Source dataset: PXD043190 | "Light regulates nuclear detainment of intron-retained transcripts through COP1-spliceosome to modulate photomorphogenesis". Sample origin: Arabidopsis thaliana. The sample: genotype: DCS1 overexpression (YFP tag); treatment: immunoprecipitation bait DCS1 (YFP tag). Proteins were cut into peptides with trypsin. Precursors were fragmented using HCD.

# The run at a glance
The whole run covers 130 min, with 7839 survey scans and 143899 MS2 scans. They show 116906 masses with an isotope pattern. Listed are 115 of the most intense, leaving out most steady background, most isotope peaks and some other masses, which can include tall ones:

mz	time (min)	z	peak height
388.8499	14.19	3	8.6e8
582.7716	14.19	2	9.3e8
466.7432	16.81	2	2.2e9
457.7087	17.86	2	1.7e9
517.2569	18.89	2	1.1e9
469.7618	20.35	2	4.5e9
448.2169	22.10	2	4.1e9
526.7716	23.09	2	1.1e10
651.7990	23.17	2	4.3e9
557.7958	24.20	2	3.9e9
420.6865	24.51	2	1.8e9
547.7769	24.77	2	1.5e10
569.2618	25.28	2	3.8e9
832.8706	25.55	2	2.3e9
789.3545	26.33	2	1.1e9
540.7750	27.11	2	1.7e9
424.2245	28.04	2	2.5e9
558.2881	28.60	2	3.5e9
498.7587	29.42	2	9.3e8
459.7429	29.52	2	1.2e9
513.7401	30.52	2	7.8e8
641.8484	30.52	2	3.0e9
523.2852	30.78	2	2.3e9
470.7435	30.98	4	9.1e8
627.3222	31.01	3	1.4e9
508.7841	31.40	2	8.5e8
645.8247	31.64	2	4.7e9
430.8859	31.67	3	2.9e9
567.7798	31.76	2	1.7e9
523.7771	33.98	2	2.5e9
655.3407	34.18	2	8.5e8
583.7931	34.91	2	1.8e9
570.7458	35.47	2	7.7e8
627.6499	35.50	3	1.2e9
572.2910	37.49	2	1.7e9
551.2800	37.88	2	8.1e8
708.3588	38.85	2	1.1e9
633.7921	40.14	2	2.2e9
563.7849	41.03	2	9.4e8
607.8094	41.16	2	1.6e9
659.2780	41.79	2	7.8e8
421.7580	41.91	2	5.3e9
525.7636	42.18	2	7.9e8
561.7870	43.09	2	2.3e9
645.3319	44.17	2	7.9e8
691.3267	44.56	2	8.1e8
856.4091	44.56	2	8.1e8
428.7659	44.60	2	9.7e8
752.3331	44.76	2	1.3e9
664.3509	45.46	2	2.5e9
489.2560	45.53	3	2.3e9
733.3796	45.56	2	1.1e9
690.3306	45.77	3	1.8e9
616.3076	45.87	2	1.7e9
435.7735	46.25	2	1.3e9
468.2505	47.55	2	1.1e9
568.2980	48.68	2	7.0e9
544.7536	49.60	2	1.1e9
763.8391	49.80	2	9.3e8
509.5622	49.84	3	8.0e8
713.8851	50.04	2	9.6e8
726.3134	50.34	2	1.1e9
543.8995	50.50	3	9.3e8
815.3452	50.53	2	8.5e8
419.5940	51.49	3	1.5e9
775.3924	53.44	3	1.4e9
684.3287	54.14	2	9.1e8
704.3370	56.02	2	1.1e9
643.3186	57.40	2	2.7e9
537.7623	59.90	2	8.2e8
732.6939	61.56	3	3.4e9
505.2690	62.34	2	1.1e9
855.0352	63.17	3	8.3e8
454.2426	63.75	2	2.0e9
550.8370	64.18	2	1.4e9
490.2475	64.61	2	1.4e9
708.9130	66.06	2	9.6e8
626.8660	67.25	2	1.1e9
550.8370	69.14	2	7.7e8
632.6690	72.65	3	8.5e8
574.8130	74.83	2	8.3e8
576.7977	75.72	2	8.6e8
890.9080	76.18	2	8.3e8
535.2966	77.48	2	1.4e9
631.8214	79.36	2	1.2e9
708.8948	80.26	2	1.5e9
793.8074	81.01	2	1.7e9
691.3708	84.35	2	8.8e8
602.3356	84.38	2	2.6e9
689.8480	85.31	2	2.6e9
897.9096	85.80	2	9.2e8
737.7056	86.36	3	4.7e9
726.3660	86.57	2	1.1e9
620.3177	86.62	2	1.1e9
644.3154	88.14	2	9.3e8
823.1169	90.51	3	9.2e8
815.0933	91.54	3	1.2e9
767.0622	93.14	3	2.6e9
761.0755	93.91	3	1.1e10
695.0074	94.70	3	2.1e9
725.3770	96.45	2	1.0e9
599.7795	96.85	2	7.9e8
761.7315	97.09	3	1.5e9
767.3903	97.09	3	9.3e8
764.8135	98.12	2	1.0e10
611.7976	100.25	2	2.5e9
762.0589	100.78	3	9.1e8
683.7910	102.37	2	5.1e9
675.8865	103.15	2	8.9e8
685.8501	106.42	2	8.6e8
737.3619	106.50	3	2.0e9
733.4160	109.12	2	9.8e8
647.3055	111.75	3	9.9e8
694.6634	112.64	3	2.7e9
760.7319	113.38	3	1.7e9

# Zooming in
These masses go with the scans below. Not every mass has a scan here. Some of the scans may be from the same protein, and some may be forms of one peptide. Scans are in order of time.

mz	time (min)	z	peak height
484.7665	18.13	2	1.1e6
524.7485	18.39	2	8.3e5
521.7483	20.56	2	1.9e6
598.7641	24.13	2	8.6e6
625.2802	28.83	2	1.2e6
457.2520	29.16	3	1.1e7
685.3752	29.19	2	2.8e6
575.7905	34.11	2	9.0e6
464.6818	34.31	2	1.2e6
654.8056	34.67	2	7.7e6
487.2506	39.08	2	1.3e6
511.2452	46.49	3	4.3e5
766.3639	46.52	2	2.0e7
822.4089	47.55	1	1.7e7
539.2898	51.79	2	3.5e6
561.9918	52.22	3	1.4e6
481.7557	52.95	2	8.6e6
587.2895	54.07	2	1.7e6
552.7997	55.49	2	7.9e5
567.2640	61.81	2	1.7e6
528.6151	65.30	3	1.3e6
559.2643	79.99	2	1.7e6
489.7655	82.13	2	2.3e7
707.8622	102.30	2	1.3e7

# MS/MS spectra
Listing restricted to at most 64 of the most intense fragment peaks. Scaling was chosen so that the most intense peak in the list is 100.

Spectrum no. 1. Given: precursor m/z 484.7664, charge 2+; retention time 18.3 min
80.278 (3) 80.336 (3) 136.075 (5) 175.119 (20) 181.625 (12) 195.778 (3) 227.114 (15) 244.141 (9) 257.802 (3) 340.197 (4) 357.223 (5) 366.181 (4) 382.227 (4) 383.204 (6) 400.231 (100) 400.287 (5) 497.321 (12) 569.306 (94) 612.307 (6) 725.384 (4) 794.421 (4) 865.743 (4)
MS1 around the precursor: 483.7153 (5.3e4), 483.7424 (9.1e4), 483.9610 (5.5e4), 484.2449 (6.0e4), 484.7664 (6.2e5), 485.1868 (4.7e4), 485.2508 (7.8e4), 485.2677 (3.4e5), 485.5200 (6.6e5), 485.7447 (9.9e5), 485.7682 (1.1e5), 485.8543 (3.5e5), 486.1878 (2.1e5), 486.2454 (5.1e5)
Sequence: SRIPDPQR
How sure: very high, 99%
Protein: Phospho-2-dehydro-3-deoxyheptonate aldolase (At1g22410, Q9SK84)
Peak labels: 175.119 y1+; 227.114 b2-NH3+; 244.141 b2+; 340.197 b3-NH3+; 357.223 b3+; 383.204 y3-NH3+; 400.231 y3+; 569.306 b5+; 612.307 y5+; 725.384 y6+; 794.421 b7+

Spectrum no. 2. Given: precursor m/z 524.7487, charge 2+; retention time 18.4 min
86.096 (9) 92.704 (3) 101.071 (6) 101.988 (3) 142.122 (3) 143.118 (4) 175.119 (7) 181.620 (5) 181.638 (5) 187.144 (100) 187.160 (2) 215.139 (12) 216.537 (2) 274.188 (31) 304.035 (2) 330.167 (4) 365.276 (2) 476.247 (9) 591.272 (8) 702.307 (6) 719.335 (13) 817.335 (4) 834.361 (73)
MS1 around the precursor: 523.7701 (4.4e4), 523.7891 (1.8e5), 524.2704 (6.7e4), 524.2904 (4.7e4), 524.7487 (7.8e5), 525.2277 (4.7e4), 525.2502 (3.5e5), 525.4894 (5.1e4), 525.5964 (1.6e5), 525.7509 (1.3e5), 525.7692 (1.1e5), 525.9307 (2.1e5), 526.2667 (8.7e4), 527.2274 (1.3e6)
Sequence: TIDQDSDVR
How sure: very high, 99%
Protein: Kinase family with ARM repeat domain-containing protein (CTEXP, F4II29)
Peak labels: 86.096 immonium L/I; 101.071 immonium Q; 175.119 y1+; 187.144 a2+; 215.139 b2+; 274.188 y2+; 330.167 b3+; 476.247 y4+; 591.272 y5+; 702.307 y6-NH3+; 719.335 y6+; 817.335 y7-NH3+; 834.361 y7+

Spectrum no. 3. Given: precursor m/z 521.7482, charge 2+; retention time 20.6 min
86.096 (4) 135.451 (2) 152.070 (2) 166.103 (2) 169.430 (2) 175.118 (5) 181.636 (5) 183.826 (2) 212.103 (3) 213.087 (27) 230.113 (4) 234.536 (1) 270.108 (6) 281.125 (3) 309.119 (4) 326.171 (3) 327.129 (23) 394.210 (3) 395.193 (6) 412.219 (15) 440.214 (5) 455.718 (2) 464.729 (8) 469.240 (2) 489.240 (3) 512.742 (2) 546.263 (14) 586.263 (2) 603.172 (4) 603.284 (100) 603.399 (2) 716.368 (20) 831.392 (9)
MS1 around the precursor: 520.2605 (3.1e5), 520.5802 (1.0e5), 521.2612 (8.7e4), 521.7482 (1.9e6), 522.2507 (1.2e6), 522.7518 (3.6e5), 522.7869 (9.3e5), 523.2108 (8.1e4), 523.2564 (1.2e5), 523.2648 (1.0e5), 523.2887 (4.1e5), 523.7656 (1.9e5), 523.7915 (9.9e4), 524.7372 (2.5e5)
Sequence: GGPDIGGGGAER
How sure: very high, 99%
Protein: Probable inactive ATP-dependent zinc metalloprotease FTSHI 4, chloroplastic (FTSHI4, F4KF14)
Peak labels: 86.096 immonium L/I; 175.118 y1+; 212.103 b3+; 213.087 int. PD; 270.108 int. GPD; 309.119 b4-H2O+; 326.171 int. PDI; 327.129 b4+; 412.219 a5+; 440.214 b5+; 455.718 y10-H2O++; 464.729 y10++; 489.240 y5+; 512.742 parent-H2O++; 546.263 y6+; 586.263 y7-NH3+; 603.284 y7+; 716.368 y8+; 831.392 y9+

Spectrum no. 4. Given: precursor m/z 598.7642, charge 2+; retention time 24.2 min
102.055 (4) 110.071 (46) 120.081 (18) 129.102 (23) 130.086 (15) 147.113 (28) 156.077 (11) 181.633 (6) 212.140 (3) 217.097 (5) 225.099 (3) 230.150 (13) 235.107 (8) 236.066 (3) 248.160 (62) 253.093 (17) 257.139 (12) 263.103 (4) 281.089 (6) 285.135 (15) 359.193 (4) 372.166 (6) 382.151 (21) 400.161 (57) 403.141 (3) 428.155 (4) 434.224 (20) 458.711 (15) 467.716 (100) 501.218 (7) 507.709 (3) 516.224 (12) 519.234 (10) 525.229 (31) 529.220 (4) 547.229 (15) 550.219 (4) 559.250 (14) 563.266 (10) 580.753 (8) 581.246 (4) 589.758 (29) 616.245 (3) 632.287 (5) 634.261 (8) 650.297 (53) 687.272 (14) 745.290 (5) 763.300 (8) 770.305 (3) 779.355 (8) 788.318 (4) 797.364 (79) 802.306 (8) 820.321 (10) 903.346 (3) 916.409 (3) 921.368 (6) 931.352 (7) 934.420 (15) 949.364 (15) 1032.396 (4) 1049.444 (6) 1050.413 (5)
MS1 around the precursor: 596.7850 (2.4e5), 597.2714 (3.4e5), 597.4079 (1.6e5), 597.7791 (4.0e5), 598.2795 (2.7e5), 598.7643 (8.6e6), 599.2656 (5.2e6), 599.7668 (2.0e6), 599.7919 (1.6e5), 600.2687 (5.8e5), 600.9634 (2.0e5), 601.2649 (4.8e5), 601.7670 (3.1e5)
Sequence: FDHFSEGETK
How sure: very high, 99%
Protein: V-type proton ATPase subunit D (VHA-D, Q9XGM1)
Peak labels: 102.055 immonium E; 110.071 immonium H; 120.081 immonium F; 129.102 y1-H2O+; 130.086 y1-NH3+; 147.113 y1+; 225.099 int. DH-CO; 230.150 y2-H2O+; 235.107 a2+; 248.160 y2+; 253.093 int. DH; 257.139 int. HF-CO; 263.103 b2+; 285.135 int. HF; 359.193 y3-H2O+; 372.166 a3+; 382.151 b6++; 400.161 b3+; 434.224 y4+; 458.711 y8-H2O++; 467.716 y8++; 516.224 y9-H2O++; 519.234 a4+; 525.229 y9++; 529.220 b4-H2O+; 547.229 b4+; 563.266 y5+; 589.758 parent-H2O++; 616.245 b5-H2O+; 632.287 y6-H2O+; 634.261 b5+; 650.297 y6+; 745.290 b6-H2O+; 763.300 b6+; 779.355 y7-H2O+; 797.364 y7+; 802.306 b7-H2O+; 820.321 b7+; 916.409 y8-H2O+; 921.368 a8+; 931.352 b8-H2O+; 934.420 y8+; 949.364 b8+; 1032.396 b9-H2O+; 1049.444 y9+; 1050.413 b9+

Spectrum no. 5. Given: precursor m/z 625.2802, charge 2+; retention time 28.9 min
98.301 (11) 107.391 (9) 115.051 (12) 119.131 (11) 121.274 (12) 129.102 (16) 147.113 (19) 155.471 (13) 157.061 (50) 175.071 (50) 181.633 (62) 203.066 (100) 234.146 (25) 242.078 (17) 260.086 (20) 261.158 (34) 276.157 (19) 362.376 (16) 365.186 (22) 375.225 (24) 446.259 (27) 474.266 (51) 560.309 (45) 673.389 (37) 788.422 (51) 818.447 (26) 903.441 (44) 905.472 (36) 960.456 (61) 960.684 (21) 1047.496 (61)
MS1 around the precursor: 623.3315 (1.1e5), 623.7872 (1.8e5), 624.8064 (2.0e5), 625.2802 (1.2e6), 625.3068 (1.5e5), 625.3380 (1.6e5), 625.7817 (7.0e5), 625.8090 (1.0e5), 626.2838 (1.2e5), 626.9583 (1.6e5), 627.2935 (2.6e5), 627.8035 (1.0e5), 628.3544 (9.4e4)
Sequence: SDSGDDLNAVEK
How sure: very high, 99%
Protein: Uncharacterized protein (At2g37400, A0A5S9X4W7)
Peak labels: 129.102 y1-H2O+; 147.113 y1+; 175.071 a2+; 203.066 b2+; 242.078 int. DSG-H2O; 260.086 int. DSG; 276.157 y2+; 375.225 y3+; 446.259 y4+; 560.309 y5+; 673.389 y6+; 788.422 y7+; 903.441 y8+; 960.456 y9+; 1047.496 y10+

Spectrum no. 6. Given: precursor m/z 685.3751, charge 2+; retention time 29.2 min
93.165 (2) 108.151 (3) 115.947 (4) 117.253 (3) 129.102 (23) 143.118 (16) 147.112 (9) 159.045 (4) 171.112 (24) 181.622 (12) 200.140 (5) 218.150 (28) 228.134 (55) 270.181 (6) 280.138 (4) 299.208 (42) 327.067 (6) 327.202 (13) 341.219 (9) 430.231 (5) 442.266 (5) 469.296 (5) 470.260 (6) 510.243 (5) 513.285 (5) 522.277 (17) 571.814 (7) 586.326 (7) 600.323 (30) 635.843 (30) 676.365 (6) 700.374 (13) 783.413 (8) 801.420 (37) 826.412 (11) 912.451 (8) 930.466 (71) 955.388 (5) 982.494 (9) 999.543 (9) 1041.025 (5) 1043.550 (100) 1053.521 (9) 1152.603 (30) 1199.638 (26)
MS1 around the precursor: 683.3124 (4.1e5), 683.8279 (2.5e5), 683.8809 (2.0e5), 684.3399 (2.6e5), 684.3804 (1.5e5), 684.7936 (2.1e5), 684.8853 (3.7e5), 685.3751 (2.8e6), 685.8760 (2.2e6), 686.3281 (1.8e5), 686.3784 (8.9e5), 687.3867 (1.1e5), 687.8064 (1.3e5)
Sequence: VAGVLETNRPDAK
How sure: very high, 99%
Protein: 26S proteasome non-ATPase regulatory subunit 6 homolog (RPN7, Q93Y35)
Peak labels: 129.102 y1-H2O+; 143.118 a2+; 147.112 y1+; 171.112 b2+; 200.140 a3+; 218.150 y2+; 228.134 b3+; 270.181 int. GVL; 299.208 a4+; 327.202 b4+; 341.219 int. AGVL; 430.231 y4+; 522.277 y9++; 571.814 y10++; 586.326 y5+; 600.323 y11++; 635.843 y12++; 676.365 parent-H2O++; 700.374 y6+; 783.413 y7-H2O+; 801.420 y7+; 912.451 y8-H2O+; 930.466 y8+; 1043.550 y9+; 1152.603 b11+; 1199.638 y11+

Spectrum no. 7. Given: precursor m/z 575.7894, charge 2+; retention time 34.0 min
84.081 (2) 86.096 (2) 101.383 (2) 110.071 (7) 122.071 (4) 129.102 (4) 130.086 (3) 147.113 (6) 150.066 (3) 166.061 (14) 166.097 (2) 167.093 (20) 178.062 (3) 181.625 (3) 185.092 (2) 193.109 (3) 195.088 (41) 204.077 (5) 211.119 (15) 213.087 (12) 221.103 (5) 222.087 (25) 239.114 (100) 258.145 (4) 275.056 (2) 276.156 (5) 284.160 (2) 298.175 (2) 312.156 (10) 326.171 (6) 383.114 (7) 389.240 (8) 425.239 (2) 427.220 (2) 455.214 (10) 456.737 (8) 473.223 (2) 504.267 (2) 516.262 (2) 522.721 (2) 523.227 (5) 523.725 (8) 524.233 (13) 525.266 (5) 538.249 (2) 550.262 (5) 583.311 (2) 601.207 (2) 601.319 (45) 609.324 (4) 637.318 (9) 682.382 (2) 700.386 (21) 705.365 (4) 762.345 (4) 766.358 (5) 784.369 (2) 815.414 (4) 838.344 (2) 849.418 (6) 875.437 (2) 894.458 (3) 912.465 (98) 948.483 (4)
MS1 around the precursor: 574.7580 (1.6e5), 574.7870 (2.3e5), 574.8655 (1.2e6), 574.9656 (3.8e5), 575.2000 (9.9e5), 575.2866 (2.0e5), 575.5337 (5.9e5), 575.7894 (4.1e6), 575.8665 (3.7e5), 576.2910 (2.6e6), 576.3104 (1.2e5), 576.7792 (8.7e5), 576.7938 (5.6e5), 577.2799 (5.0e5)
Sequence: THPDVPDIEK
How sure: very high, 99%
Protein: 26S proteasome non-ATPase regulatory subunit 6 homolog (RPN7, Q93Y35)
Peak labels: 84.081 immonium K-NH3; 86.096 immonium L/I; 110.071 immonium H; 129.102 y1-H2O+; 130.086 y1-NH3+; 147.113 y1+; 185.092 int. PD-CO; 211.119 a2+; 213.087 int. PD; 221.103 b2-H2O+; 239.114 b2+; 258.145 y2-H2O+; 276.156 y2+; 312.156 int. PDV; 326.171 int. PDI; 389.240 y3+; 425.239 int. VPDI; 455.214 int. PDIE; 456.737 y8++; 504.267 y4+; 516.262 y9-H2O++; 524.233 int. PDVPD; 525.266 y9++; 550.262 b5+; 583.311 y5-H2O+; 601.319 y5+; 637.318 int. PDVPDI; 682.382 y6-H2O+; 700.386 y6+; 762.345 b7+; 815.414 y7+; 894.458 y8-H2O+; 912.465 y8+

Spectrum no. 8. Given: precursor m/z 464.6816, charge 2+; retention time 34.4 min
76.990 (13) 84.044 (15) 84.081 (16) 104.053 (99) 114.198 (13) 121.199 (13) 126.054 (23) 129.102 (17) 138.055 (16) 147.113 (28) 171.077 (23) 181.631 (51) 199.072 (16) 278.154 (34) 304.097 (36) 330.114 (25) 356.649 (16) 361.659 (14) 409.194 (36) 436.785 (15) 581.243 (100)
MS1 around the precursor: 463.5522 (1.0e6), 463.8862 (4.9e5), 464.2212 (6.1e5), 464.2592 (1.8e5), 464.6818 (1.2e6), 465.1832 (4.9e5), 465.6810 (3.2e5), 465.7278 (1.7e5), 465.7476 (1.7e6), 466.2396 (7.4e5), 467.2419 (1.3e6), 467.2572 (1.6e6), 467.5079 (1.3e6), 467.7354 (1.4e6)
Sequence: ESMGDMMK
How sure: very high, 99%
Protein: V-type proton ATPase subunit D (VHA-D, Q9XGM1)
Peak labels: 84.044 immonium E-H2O; 84.081 immonium K-NH3; 104.053 immonium M; 129.102 y1-H2O+; 147.113 y1+; 199.072 b2-H2O+; 278.154 y2+; 304.097 int. MGD; 330.114 b3-H2O+; 356.649 y6++; 409.194 y3+; 581.243 y5+

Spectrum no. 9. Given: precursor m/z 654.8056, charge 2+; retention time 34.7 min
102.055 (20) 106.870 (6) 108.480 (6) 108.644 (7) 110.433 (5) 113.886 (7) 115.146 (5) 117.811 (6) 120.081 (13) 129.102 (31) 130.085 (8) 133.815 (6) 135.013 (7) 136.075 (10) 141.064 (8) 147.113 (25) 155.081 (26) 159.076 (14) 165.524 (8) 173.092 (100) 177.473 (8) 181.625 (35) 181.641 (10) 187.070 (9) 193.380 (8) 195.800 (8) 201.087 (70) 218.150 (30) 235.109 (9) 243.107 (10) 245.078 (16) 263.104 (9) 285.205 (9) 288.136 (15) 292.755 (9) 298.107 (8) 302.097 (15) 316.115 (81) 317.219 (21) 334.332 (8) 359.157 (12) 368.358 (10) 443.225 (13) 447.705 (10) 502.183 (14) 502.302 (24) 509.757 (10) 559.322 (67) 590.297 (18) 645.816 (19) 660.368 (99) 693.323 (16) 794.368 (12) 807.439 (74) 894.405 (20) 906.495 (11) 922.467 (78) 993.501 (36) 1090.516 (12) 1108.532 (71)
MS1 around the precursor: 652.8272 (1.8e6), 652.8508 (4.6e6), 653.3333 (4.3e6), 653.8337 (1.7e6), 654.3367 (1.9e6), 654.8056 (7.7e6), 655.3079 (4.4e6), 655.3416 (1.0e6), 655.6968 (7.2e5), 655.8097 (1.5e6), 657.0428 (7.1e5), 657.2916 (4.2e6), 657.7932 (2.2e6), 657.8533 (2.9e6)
Sequence: AEDADFTGGQVAK
How sure: very high, 99%
Protein: hypothetical protein (AT9943_LOCUS8460, A0A7G2EEB1)
Peak labels: 102.055 immonium E; 120.081 immonium F; 129.102 y1-H2O+; 130.085 y1-NH3+; 147.113 y1+; 159.076 int. TG; 173.092 a2+; 187.070 int. DA; 201.087 b2+; 218.150 y2+; 235.109 int. DF-CO; 245.078 int. ED; 263.104 int. DF; 298.107 b3-H2O+; 302.097 int. DAD; 316.115 b3+; 317.219 y3+; 502.183 b5+; 502.302 y5+; 559.322 y6+; 660.368 y7+; 807.439 y8+; 922.467 y9+; 993.501 y10+; 1090.516 y11-H2O+; 1108.532 y11+

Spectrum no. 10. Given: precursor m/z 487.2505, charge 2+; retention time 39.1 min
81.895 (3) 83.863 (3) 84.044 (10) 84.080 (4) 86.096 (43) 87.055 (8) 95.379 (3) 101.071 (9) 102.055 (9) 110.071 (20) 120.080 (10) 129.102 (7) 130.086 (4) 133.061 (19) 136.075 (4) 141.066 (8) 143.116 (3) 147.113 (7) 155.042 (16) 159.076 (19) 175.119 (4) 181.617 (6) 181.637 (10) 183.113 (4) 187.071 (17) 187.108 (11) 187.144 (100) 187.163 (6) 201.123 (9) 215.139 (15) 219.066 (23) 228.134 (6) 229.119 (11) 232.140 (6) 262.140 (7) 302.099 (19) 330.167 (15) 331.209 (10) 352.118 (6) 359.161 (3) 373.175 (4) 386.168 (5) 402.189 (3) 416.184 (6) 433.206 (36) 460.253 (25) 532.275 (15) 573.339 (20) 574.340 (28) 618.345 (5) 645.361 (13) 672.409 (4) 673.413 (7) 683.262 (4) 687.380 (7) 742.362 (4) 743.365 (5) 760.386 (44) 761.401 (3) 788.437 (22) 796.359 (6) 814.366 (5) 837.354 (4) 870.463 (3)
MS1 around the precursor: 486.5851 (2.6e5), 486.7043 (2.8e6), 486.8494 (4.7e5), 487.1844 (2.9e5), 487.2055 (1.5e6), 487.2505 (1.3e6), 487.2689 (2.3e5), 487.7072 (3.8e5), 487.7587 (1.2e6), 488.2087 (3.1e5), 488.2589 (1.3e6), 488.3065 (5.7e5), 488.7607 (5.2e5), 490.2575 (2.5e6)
Sequence: GEDVIEVGR
How sure: very high, 99%
Protein: hypothetical protein (AT9943_LOCUS8460, A0A7G2EEB1)
Peak labels: 84.044 immonium E-H2O; 86.096 immonium L/I; 102.055 immonium E; 159.076 a2+; 175.119 y1+; 187.071 b2+; 232.140 y2+; 302.099 b3+; 331.209 y3+; 460.253 y4+; 573.339 y5+; 672.409 y6+; 742.362 b7+
Looks chimeric with: TIDLVGNDK, charge 2, m/z 487.76; its peaks: 147.113 y1+; 215.139 b2+; 262.140 y2+; 330.167 b3+; 433.206 y4+; 532.275 y5+; 645.361 y6+; 760.386 y7+

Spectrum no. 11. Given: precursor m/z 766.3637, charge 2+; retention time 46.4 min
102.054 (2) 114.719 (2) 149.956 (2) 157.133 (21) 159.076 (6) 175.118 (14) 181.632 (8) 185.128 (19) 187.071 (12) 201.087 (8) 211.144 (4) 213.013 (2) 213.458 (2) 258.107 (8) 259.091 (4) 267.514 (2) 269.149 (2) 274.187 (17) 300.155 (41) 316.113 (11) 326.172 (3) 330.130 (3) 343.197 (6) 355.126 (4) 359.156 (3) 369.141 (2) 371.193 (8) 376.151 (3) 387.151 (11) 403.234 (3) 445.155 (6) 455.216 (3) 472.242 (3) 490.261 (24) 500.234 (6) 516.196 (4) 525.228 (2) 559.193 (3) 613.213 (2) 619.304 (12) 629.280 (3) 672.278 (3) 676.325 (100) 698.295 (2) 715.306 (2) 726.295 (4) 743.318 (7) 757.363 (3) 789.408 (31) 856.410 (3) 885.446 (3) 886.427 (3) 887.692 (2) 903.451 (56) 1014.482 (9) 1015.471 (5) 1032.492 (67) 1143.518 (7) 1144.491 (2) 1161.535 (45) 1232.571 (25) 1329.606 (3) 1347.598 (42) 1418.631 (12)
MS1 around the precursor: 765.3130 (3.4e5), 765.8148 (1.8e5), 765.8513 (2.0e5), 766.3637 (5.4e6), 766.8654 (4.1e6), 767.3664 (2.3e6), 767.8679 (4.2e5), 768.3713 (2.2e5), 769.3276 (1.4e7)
Sequence: IADAEENLGESEVR
How sure: very high, 99%
Protein: 26S proteasome non-ATPase regulatory subunit 6 homolog (RPN7, Q93Y35)
Peak labels: 102.054 immonium E; 157.133 a2+; 159.076 int. AD-CO; 175.118 y1+; 185.128 b2+; 187.071 int. AD; 201.087 int. AE; 258.107 int. ADA; 259.091 int. EE; 274.187 y2+; 300.155 b3+; 316.113 int. DAE; 330.130 int. AEE; 343.197 a4+; 371.193 b4+; 387.151 int. ADAE; 403.234 y3+; 445.155 int. DAEE; 472.242 a5+; 490.261 y4+; 500.234 b5+; 619.304 y5+; 629.280 b6+; 676.325 y6+; 726.295 b7-NH3+; 743.318 b7+; 757.363 parent-H2O++; 789.408 y7+; 856.410 b8+; 885.446 y8-H2O+; 886.427 y8-NH3+; 903.451 y8+; 1014.482 y9-H2O+; 1015.471 y9-NH3+; 1032.492 y9+; 1143.518 y10-H2O+; 1161.535 y10+; 1232.571 y11+; 1347.598 y12+; 1418.631 y13+

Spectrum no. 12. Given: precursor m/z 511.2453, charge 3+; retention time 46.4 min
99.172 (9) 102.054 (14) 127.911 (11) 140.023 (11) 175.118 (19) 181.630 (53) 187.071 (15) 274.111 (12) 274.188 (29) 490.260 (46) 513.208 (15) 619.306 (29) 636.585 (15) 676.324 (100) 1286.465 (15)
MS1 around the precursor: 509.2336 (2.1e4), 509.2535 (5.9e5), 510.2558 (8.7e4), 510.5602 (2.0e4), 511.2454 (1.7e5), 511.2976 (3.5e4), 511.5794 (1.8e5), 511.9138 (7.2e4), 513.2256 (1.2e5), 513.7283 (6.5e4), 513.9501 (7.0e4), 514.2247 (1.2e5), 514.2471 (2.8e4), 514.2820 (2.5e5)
Same neutral mass as scan 11, at another charge and at about the same time. Recurring here: scan 11's y1+, y2+, y4+, y5+ and y6+.
Sequence: IADAEENLGESEVR
How sure: high, 90%
Protein: 26S proteasome non-ATPase regulatory subunit 6 homolog (RPN7, Q93Y35)
Peak labels: 102.054 immonium E; 175.118 y1+; 187.071 int. AD; 274.188 y2+; 490.260 y4+; 619.306 y5+; 676.324 y6+

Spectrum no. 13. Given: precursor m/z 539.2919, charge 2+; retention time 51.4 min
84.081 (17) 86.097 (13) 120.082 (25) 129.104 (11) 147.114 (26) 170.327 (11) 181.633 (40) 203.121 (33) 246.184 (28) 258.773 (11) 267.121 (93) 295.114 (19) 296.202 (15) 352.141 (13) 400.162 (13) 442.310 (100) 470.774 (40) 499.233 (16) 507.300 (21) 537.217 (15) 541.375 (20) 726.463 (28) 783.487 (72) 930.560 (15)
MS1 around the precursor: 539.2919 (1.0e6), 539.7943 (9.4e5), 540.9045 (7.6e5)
Sequence: M(ox)FGGQVPVVK
How sure: very high, 99%
Protein: Phospho-2-dehydro-3-deoxyheptonate aldolase (At1g22410, Q9SK84)
Peak labels: 84.081 immonium K-NH3; 120.082 immonium F; 129.104 y1-H2O+; 147.114 y1+; 246.184 y2+; 267.121 a2+; 295.114 b2+; 296.202 int. VPV; 352.141 b3+; 442.310 y4+; 507.300 parent-CH4SO++; 537.217 b5+; 541.375 y5+; 726.463 y7+; 783.487 y8+; 930.560 y9+

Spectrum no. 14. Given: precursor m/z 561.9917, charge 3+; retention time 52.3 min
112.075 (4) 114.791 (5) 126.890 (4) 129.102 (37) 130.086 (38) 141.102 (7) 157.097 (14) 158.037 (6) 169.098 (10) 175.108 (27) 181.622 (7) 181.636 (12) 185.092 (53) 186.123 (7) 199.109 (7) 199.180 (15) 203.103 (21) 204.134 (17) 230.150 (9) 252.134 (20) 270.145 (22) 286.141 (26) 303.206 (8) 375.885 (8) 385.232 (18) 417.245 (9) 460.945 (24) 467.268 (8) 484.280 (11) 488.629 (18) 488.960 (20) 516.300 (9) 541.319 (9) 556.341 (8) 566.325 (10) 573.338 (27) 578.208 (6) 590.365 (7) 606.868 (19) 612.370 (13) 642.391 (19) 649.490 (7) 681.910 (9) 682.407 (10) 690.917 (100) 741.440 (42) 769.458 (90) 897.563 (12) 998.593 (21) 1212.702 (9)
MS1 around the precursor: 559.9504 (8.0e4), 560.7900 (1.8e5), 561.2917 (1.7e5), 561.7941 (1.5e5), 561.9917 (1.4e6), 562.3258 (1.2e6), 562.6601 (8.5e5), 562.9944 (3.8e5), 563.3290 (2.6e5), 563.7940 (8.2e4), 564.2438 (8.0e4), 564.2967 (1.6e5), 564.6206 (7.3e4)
Sequence: TTTPATLTKPVGVNVGK
How sure: very high, 99%
Protein: Phospho-2-dehydro-3-deoxyheptonate aldolase (At1g22410, Q9SK84)
Peak labels: 129.102 y1-H2O+; 130.086 y1-NH3+; 141.102 int. PA-CO; 157.097 int. VG; 169.098 int. PA; 175.108 a2+; 185.092 b2-H2O+; 186.123 y2-H2O+; 199.109 int. TP; 203.103 b2+; 204.134 y2+; 230.150 int. TK; 252.134 int. TPA-H2O; 270.145 int. TPA; 286.141 b3-H2O+; 303.206 y3+; 385.232 y8++; 417.245 y4+; 460.945 y14+++; 484.280 int. PATLT; 556.341 y11++; 573.338 y6+; 606.868 y12++; 612.370 int. PATLTK; 642.391 y13++; 681.910 y14-H2O++; 682.407 y14-NH3++; 690.917 y14++; 741.440 y15++; 769.458 y8+; 897.563 y9+; 998.593 y10+

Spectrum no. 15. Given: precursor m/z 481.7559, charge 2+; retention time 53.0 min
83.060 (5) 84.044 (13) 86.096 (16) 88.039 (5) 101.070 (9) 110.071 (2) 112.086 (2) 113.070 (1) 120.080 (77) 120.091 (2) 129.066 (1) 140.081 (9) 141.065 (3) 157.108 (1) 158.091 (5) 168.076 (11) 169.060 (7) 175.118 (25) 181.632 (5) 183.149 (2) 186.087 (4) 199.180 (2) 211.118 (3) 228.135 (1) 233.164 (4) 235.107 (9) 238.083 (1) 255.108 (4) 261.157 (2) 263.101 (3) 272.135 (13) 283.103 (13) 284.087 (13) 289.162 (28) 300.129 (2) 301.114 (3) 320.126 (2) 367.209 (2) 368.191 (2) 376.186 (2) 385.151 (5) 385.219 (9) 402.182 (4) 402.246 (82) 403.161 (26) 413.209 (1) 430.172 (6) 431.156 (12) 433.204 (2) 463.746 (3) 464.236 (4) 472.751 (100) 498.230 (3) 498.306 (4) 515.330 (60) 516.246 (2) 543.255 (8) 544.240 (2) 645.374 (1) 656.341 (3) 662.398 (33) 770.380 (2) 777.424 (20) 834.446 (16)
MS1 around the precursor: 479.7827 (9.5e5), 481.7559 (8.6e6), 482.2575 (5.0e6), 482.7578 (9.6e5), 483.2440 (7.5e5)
Sequence: QGDFLLNR
How sure: very high, 99%
Protein: 26S proteasome non-ATPase regulatory subunit 6 homolog (RPN7, Q93Y35)
Peak labels: 84.044 immonium Q-NH3; 86.096 immonium L/I; 88.039 immonium D; 101.070 a1+; 112.086 immonium R-NH3; 120.080 immonium F; 157.108 y1-H2O+; 158.091 a2+; 168.076 b2-H2O+; 169.060 b2-NH3+; 175.118 y1+; 186.087 b2+; 228.135 int. LN; 233.164 int. FL-CO; 235.107 int. DF-CO; 261.157 int. FL; 263.101 int. DF; 272.135 y2-NH3+; 283.103 b3-H2O+; 284.087 b3-NH3+; 289.162 y2+; 301.114 b3+; 320.126 int. GDF; 376.186 int. DFL; 385.219 y3-NH3+; 402.246 y3+; 430.172 b4-H2O+; 431.156 b4-NH3+; 433.204 int. GDFL; 472.751 parent-H2O++; 498.306 y4-NH3+; 515.330 y4+; 543.255 b5-H2O+; 544.240 b5-NH3+; 645.374 y5-NH3+; 656.341 b6-H2O+; 662.398 y5+; 770.380 b7-H2O+; 777.424 y6+; 834.446 y7+

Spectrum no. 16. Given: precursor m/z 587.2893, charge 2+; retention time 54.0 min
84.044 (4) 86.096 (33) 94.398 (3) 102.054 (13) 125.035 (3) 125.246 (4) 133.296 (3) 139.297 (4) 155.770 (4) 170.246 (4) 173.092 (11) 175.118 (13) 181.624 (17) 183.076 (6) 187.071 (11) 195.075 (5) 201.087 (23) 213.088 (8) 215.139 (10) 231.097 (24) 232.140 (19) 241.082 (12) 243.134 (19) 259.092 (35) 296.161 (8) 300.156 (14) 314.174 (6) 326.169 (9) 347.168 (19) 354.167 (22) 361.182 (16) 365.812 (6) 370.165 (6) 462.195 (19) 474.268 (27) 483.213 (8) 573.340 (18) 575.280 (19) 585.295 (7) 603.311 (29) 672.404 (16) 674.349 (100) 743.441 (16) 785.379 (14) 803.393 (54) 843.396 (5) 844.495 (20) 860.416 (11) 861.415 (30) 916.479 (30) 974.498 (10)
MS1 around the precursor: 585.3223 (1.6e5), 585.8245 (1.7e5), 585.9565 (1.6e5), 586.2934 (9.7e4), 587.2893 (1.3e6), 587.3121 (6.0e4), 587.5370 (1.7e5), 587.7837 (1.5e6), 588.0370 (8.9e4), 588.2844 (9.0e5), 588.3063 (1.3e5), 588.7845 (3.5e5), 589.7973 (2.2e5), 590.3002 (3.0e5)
Sequence: EELQAELEGR
How sure: very high, 99%
Protein: Cytochrome c oxidase subunit 5b-2, mitochondrial (COX5B-2, Q9SSB8)
Peak labels: 84.044 immonium E-H2O; 86.096 immonium L/I; 102.054 a1+; 173.092 int. AE-CO; 175.118 y1+; 183.076 int. AE-H2O; 187.071 int. EG; 201.087 int. AE; 215.139 int. EL-CO; 231.097 a2+; 232.140 y2+; 241.082 b2-H2O+; 243.134 int. EL; 259.092 b2+; 300.156 int. LEG; 354.167 b3-H2O+; 361.182 y3+; 474.268 y4+; 483.213 b4-NH3+; 585.295 y5-H2O+; 603.311 y5+; 674.349 y6+; 785.379 y7-NH3+

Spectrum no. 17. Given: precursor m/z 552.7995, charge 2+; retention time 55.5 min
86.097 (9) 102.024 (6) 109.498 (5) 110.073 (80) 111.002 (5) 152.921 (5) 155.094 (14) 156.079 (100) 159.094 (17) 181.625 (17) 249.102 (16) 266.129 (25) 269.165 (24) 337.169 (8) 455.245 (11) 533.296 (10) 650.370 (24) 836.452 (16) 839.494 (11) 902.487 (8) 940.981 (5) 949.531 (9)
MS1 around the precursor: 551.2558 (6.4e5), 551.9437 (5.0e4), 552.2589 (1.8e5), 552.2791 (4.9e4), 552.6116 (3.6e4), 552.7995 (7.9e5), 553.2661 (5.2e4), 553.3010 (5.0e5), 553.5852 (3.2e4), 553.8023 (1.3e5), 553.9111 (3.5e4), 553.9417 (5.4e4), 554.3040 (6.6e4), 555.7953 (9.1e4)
Sequence: HQATIVWLH
How sure: low, 50%
Competing matches: HQATLVWLH (low, 50%)
Protein: Phospholipase/carboxylesterase/thioesterase domain-containing protein (C24_LOCUS22692, A0A5S9Y6D6)
Peak labels (first sequence): 86.097 immonium L/I; 110.073 immonium H; 156.079 y1+; 159.094 immonium W; 249.102 b2-NH3+; 266.129 b2+; 269.165 y2+; 337.169 b3+; 455.245 y3+; 533.296 b5-H2O+; 650.370 b6+; 836.452 b7+; 839.494 y7+; 949.531 b8+

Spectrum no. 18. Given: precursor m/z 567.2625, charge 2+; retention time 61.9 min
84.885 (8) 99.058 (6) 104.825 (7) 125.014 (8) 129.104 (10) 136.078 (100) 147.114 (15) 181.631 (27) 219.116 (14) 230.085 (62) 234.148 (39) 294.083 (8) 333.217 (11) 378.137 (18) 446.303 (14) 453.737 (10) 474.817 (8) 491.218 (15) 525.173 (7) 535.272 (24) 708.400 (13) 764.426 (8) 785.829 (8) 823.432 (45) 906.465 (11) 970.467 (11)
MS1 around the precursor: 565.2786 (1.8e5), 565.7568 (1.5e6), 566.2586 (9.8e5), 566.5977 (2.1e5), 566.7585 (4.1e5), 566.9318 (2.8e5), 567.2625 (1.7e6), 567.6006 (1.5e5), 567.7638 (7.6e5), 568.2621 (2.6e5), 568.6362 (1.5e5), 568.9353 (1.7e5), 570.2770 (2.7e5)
Sequence: YM(ox)DFDLVSK
How sure: very high, 99%
Protein: 26S proteasome non-ATPase regulatory subunit 6 homolog (RPN7, Q93Y35)
Peak labels: 129.104 y1-H2O+; 136.078 immonium Y; 147.114 y1+; 234.148 y2+; 333.217 y3+; 378.137 int. DFD; 446.303 y4+; 491.218 int. DFDL; 525.173 int. M(ox)DFD; 535.272 parent-CH4SO++; 708.400 y6+; 823.432 y7+; 906.465 y8-CH4SO+; 970.467 y8+

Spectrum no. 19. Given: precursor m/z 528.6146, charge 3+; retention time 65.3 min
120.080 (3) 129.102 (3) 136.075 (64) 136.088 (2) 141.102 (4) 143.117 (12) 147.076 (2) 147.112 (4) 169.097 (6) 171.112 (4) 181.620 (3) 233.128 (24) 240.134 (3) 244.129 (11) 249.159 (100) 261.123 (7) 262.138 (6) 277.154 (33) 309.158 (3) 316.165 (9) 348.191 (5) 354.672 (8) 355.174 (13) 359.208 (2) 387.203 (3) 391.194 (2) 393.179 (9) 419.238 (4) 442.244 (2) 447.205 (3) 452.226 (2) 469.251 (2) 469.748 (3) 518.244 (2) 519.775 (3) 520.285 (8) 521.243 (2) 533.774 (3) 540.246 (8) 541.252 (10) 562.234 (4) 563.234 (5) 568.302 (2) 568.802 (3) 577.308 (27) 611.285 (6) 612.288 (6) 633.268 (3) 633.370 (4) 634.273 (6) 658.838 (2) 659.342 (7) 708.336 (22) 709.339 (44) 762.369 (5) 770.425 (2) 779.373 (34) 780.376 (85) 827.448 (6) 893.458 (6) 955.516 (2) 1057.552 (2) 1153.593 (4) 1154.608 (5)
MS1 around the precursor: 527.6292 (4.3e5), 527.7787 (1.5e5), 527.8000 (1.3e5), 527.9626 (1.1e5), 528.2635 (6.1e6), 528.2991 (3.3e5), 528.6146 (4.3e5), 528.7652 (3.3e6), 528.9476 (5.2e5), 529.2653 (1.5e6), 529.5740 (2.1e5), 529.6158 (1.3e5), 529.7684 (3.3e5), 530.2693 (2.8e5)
Sequence: AVPYPTQGHITPFR
How sure: very high, 99%
Protein: UDP-glycosyltransferase 74F2 (UGT74F2, O22822)
Peak labels: 120.080 immonium F; 136.075 immonium Y; 143.117 a2+; 171.112 b2+; 419.238 y3+; 469.251 y8-H2O++; 469.748 y8-NH3++; 519.775 y9-H2O++; 520.285 y4+; 521.243 int. PTQGH; 568.302 y10-H2O++; 568.802 y10-NH3++; 577.308 y10++; 633.370 y5+; 658.838 y11++; 770.425 y6+; 827.448 y7+; 955.516 y8+; 1153.593 y10+

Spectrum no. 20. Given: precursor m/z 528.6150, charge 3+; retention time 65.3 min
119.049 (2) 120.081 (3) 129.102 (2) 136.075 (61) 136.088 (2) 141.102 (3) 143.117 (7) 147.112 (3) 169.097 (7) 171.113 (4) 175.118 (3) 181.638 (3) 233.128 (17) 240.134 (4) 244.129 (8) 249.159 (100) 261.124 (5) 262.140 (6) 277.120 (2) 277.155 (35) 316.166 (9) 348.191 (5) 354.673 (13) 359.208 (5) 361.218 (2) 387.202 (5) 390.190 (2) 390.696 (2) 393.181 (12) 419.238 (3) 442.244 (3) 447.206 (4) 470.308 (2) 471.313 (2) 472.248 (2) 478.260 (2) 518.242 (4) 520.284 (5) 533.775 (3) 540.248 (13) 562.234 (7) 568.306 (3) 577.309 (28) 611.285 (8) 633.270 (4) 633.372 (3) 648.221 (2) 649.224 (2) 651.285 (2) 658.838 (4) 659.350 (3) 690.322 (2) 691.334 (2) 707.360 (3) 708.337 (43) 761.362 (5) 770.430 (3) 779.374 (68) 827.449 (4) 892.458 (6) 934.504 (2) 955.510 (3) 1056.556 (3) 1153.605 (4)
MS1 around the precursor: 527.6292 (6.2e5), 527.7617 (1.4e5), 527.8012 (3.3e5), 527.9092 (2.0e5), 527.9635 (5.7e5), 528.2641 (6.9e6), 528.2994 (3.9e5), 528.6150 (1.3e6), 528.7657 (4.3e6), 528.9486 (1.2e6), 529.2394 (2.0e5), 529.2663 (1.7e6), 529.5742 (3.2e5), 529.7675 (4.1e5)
Same precursor as scan 19 and at about the same time. The peaks in common include scan 19's y4+, y5+, y6+, y7+, y8+, y10+, y10++ and y11++.
Sequence: AVPYPTQGHITPFR
How sure: very high, 99%
Protein: UDP-glycosyltransferase 74F2 (UGT74F2, O22822)
Peak labels: 120.081 immonium F; 136.075 immonium Y; 143.117 a2+; 171.113 b2+; 175.118 y1+; 419.238 y3+; 478.260 y8++; 520.284 y4+; 568.306 y10-H2O++; 577.309 y10++; 633.372 y5+; 658.838 y11++; 707.360 y12++; 770.430 y6+; 827.449 y7+; 955.510 y8+; 1056.556 y9+; 1153.605 y10+

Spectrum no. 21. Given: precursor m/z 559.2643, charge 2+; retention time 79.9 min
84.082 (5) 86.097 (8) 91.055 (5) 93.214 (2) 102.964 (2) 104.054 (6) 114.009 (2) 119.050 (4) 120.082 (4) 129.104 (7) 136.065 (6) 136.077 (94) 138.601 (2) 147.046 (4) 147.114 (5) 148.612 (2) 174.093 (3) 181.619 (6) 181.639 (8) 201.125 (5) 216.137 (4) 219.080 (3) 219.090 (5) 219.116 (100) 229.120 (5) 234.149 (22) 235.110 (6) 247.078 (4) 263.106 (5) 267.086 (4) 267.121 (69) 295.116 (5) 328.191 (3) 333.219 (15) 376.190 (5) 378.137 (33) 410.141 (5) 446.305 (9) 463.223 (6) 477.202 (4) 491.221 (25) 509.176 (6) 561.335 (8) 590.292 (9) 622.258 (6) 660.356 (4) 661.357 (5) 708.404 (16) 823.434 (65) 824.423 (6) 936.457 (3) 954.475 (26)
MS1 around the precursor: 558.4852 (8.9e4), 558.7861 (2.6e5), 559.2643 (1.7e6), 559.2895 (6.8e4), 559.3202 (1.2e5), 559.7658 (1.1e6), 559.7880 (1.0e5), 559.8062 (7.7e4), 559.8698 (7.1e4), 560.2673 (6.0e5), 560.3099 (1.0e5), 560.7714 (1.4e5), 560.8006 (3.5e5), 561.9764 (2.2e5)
Relative to scan 18, this peptide measures about 16.00 Da lighter. The peaks in common include scan 18's y1+, y2+, y3+, y4+, y6+ and y7+. Shifted by that mass: that scan's y8+ to 954.475.
Sequence: YMDFDLVSK
How sure: very high, 99%
Protein: 26S proteasome non-ATPase regulatory subunit 6 homolog (RPN7, Q93Y35)
Peak labels: 84.082 immonium K-NH3; 86.097 immonium L/I; 104.054 immonium M; 120.082 immonium F; 129.104 y1-H2O+; 136.077 immonium Y; 147.114 y1+; 201.125 int. DL-CO; 216.137 y2-H2O+; 229.120 int. DL; 234.149 y2+; 235.110 int. DF-CO; 247.078 int. MD; 263.106 int. DF; 267.121 a2+; 295.116 b2+; 328.191 int. DLV; 333.219 y3+; 376.190 int. FDL; 378.137 int. DFD; 410.141 b3+; 446.305 y4+; 491.221 int. DFDL; 509.176 int. MDFD; 561.335 y5+; 708.404 y6+; 823.434 y7+; 936.457 y8-H2O+; 954.475 y8+

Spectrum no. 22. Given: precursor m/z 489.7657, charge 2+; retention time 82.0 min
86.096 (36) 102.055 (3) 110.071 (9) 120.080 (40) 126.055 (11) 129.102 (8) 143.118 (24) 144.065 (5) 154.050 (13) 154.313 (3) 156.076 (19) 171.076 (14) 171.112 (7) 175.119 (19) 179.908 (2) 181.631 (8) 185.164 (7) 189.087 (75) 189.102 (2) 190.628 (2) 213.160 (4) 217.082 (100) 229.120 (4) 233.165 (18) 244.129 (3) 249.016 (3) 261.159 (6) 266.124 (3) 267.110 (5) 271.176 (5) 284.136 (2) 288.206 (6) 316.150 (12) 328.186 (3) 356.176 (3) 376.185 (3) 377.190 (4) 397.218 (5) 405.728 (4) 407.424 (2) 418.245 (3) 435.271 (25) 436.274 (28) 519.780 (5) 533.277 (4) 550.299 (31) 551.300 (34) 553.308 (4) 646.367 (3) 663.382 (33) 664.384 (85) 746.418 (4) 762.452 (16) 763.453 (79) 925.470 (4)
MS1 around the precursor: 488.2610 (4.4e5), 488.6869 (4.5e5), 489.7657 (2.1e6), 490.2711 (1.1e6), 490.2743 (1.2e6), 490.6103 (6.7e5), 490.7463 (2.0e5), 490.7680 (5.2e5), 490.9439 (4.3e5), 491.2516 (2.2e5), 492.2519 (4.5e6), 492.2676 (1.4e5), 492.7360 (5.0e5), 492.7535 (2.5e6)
Sequence: SEVLDFIR
How sure: very high, 99%
Protein: 26S proteasome non-ATPase regulatory subunit 6 homolog (RPN7, Q93Y35)
Peak labels: 86.096 immonium L/I; 102.055 immonium E; 120.080 immonium F; 175.119 y1+; 185.164 int. VL-CO; 189.087 a2+; 213.160 int. VL; 217.082 b2+; 229.120 int. EV; 233.165 int. FI-CO; 261.159 int. FI; 271.176 y2-NH3+; 288.206 y2+; 316.150 b3+; 328.186 int. VLD; 376.185 int. LDF; 418.245 y3-NH3+; 435.271 y3+; 533.277 y4-NH3+; 550.299 y4+; 663.382 y5+; 762.452 y6+

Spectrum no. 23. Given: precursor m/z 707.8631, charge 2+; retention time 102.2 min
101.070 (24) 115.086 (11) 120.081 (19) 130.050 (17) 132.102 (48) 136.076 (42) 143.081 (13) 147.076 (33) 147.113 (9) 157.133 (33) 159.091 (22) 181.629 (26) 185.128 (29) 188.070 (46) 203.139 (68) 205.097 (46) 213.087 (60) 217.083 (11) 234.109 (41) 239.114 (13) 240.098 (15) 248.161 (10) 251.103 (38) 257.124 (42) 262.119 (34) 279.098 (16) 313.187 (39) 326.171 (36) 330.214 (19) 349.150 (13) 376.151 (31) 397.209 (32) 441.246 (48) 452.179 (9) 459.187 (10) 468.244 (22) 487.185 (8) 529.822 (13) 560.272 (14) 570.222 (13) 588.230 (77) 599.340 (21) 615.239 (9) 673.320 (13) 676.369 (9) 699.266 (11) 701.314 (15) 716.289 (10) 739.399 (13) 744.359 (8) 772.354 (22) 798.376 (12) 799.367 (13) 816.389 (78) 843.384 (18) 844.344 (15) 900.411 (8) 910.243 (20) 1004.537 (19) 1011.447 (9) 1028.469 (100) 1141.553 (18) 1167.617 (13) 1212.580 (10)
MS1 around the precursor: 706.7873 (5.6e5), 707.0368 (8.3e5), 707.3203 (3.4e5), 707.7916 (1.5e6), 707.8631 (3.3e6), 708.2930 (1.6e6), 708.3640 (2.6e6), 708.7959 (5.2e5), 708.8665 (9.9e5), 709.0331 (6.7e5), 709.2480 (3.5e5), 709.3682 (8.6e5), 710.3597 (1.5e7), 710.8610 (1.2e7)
Sequence: ALQQPDYPDLAAL
How sure: very high, 99%
Protein: Phospho-2-dehydro-3-deoxyheptonate aldolase (At1g22410, Q9SK84)
Peak labels: 101.070 immonium Q; 132.102 y1+; 136.076 immonium Y; 157.133 a2+; 185.128 b2+; 203.139 y2+; 313.187 b3+; 326.171 int. PDL; 376.151 int. PDY; 397.209 int. PDLA; 441.246 b4+; 468.244 int. PDLAA; 588.230 int. PDYPD; 599.340 y6+; 701.314 int. PDYPDL; 798.376 b7-H2O+; 799.367 b7-NH3+; 816.389 b7+; 1011.447 b9-NH3+; 1028.469 b9+; 1141.553 b10+; 1212.580 b11+

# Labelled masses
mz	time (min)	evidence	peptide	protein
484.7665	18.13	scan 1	SRIPDPQR	Phospho-2-dehydro-3-deoxyheptonate aldolase (Q9SK84)
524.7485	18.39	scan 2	TIDQDSDVR	CTEXP
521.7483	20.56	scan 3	GGPDIGGGGAER	FTSHI4
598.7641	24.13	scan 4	FDHFSEGETK	VHA-D
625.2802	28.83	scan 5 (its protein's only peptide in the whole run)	SDSGDDLNAVEK	Uncharacterized protein (A0A5S9X4W7) (rests on one peptide)
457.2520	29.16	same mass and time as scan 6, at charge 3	VAGVLETNRPDAK	RPN7
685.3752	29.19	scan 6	VAGVLETNRPDAK	RPN7
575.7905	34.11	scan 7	THPDVPDIEK	RPN7
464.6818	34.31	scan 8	ESMGDMMK	VHA-D
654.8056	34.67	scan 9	AEDADFTGGQVAK	hypothetical protein (A0A7G2EEB1)
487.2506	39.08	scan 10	GEDVIEVGR	hypothetical protein (A0A7G2EEB1)
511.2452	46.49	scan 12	IADAEENLGESEVR	RPN7
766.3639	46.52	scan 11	IADAEENLGESEVR	RPN7
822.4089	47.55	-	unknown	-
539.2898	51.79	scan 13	M(ox)FGGQVPVVK	Phospho-2-dehydro-3-deoxyheptonate aldolase (Q9SK84)
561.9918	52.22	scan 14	TTTPATLTKPVGVNVGK	Phospho-2-dehydro-3-deoxyheptonate aldolase (Q9SK84)
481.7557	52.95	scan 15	QGDFLLNR	RPN7
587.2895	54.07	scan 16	EELQAELEGR	COX5B-2
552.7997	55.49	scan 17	HQATIVWLH (I or L uncertain)	Phospholipase/carboxylesterase/thioesterase domain-containing protein (A0A5S9Y6D6)
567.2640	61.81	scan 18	YM(ox)DFDLVSK	RPN7
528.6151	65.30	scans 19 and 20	AVPYPTQGHITPFR	UGT74F2
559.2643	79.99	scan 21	YMDFDLVSK	RPN7
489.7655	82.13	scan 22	SEVLDFIR	RPN7
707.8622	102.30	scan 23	ALQQPDYPDLAAL	Phospho-2-dehydro-3-deoxyheptonate aldolase (Q9SK84)

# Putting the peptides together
- Scans 1, 13, 14 and 23: 4 peptides of Phospho-2-dehydro-3-deoxyheptonate aldolase (At1g22410, Q9SK84). These scans cover residues 56-72, 85-97, 166-175 and 216-223 of its 527 residues.
- Scans 4 and 8: 2 peptides of V-type proton ATPase subunit D (VHA-D, Q9XGM1). These scans cover residues 57-64 and 111-120 of its 261 residues.
- Scans 6, 7, 11, 12, 15, 18, 21 and 22: 6 peptides of 26S proteasome non-ATPase regulatory subunit 6 homolog (RPN7, Q93Y35). These scans cover residues 23-32, 37-44, 86-99, 149-157, 348-360 and 370-377 of its 387 residues.
- Scans 9 and 10: 2 peptides of hypothetical protein (AT9943_LOCUS8460, A0A7G2EEB1). These scans cover residues 351-372 of its 510 residues.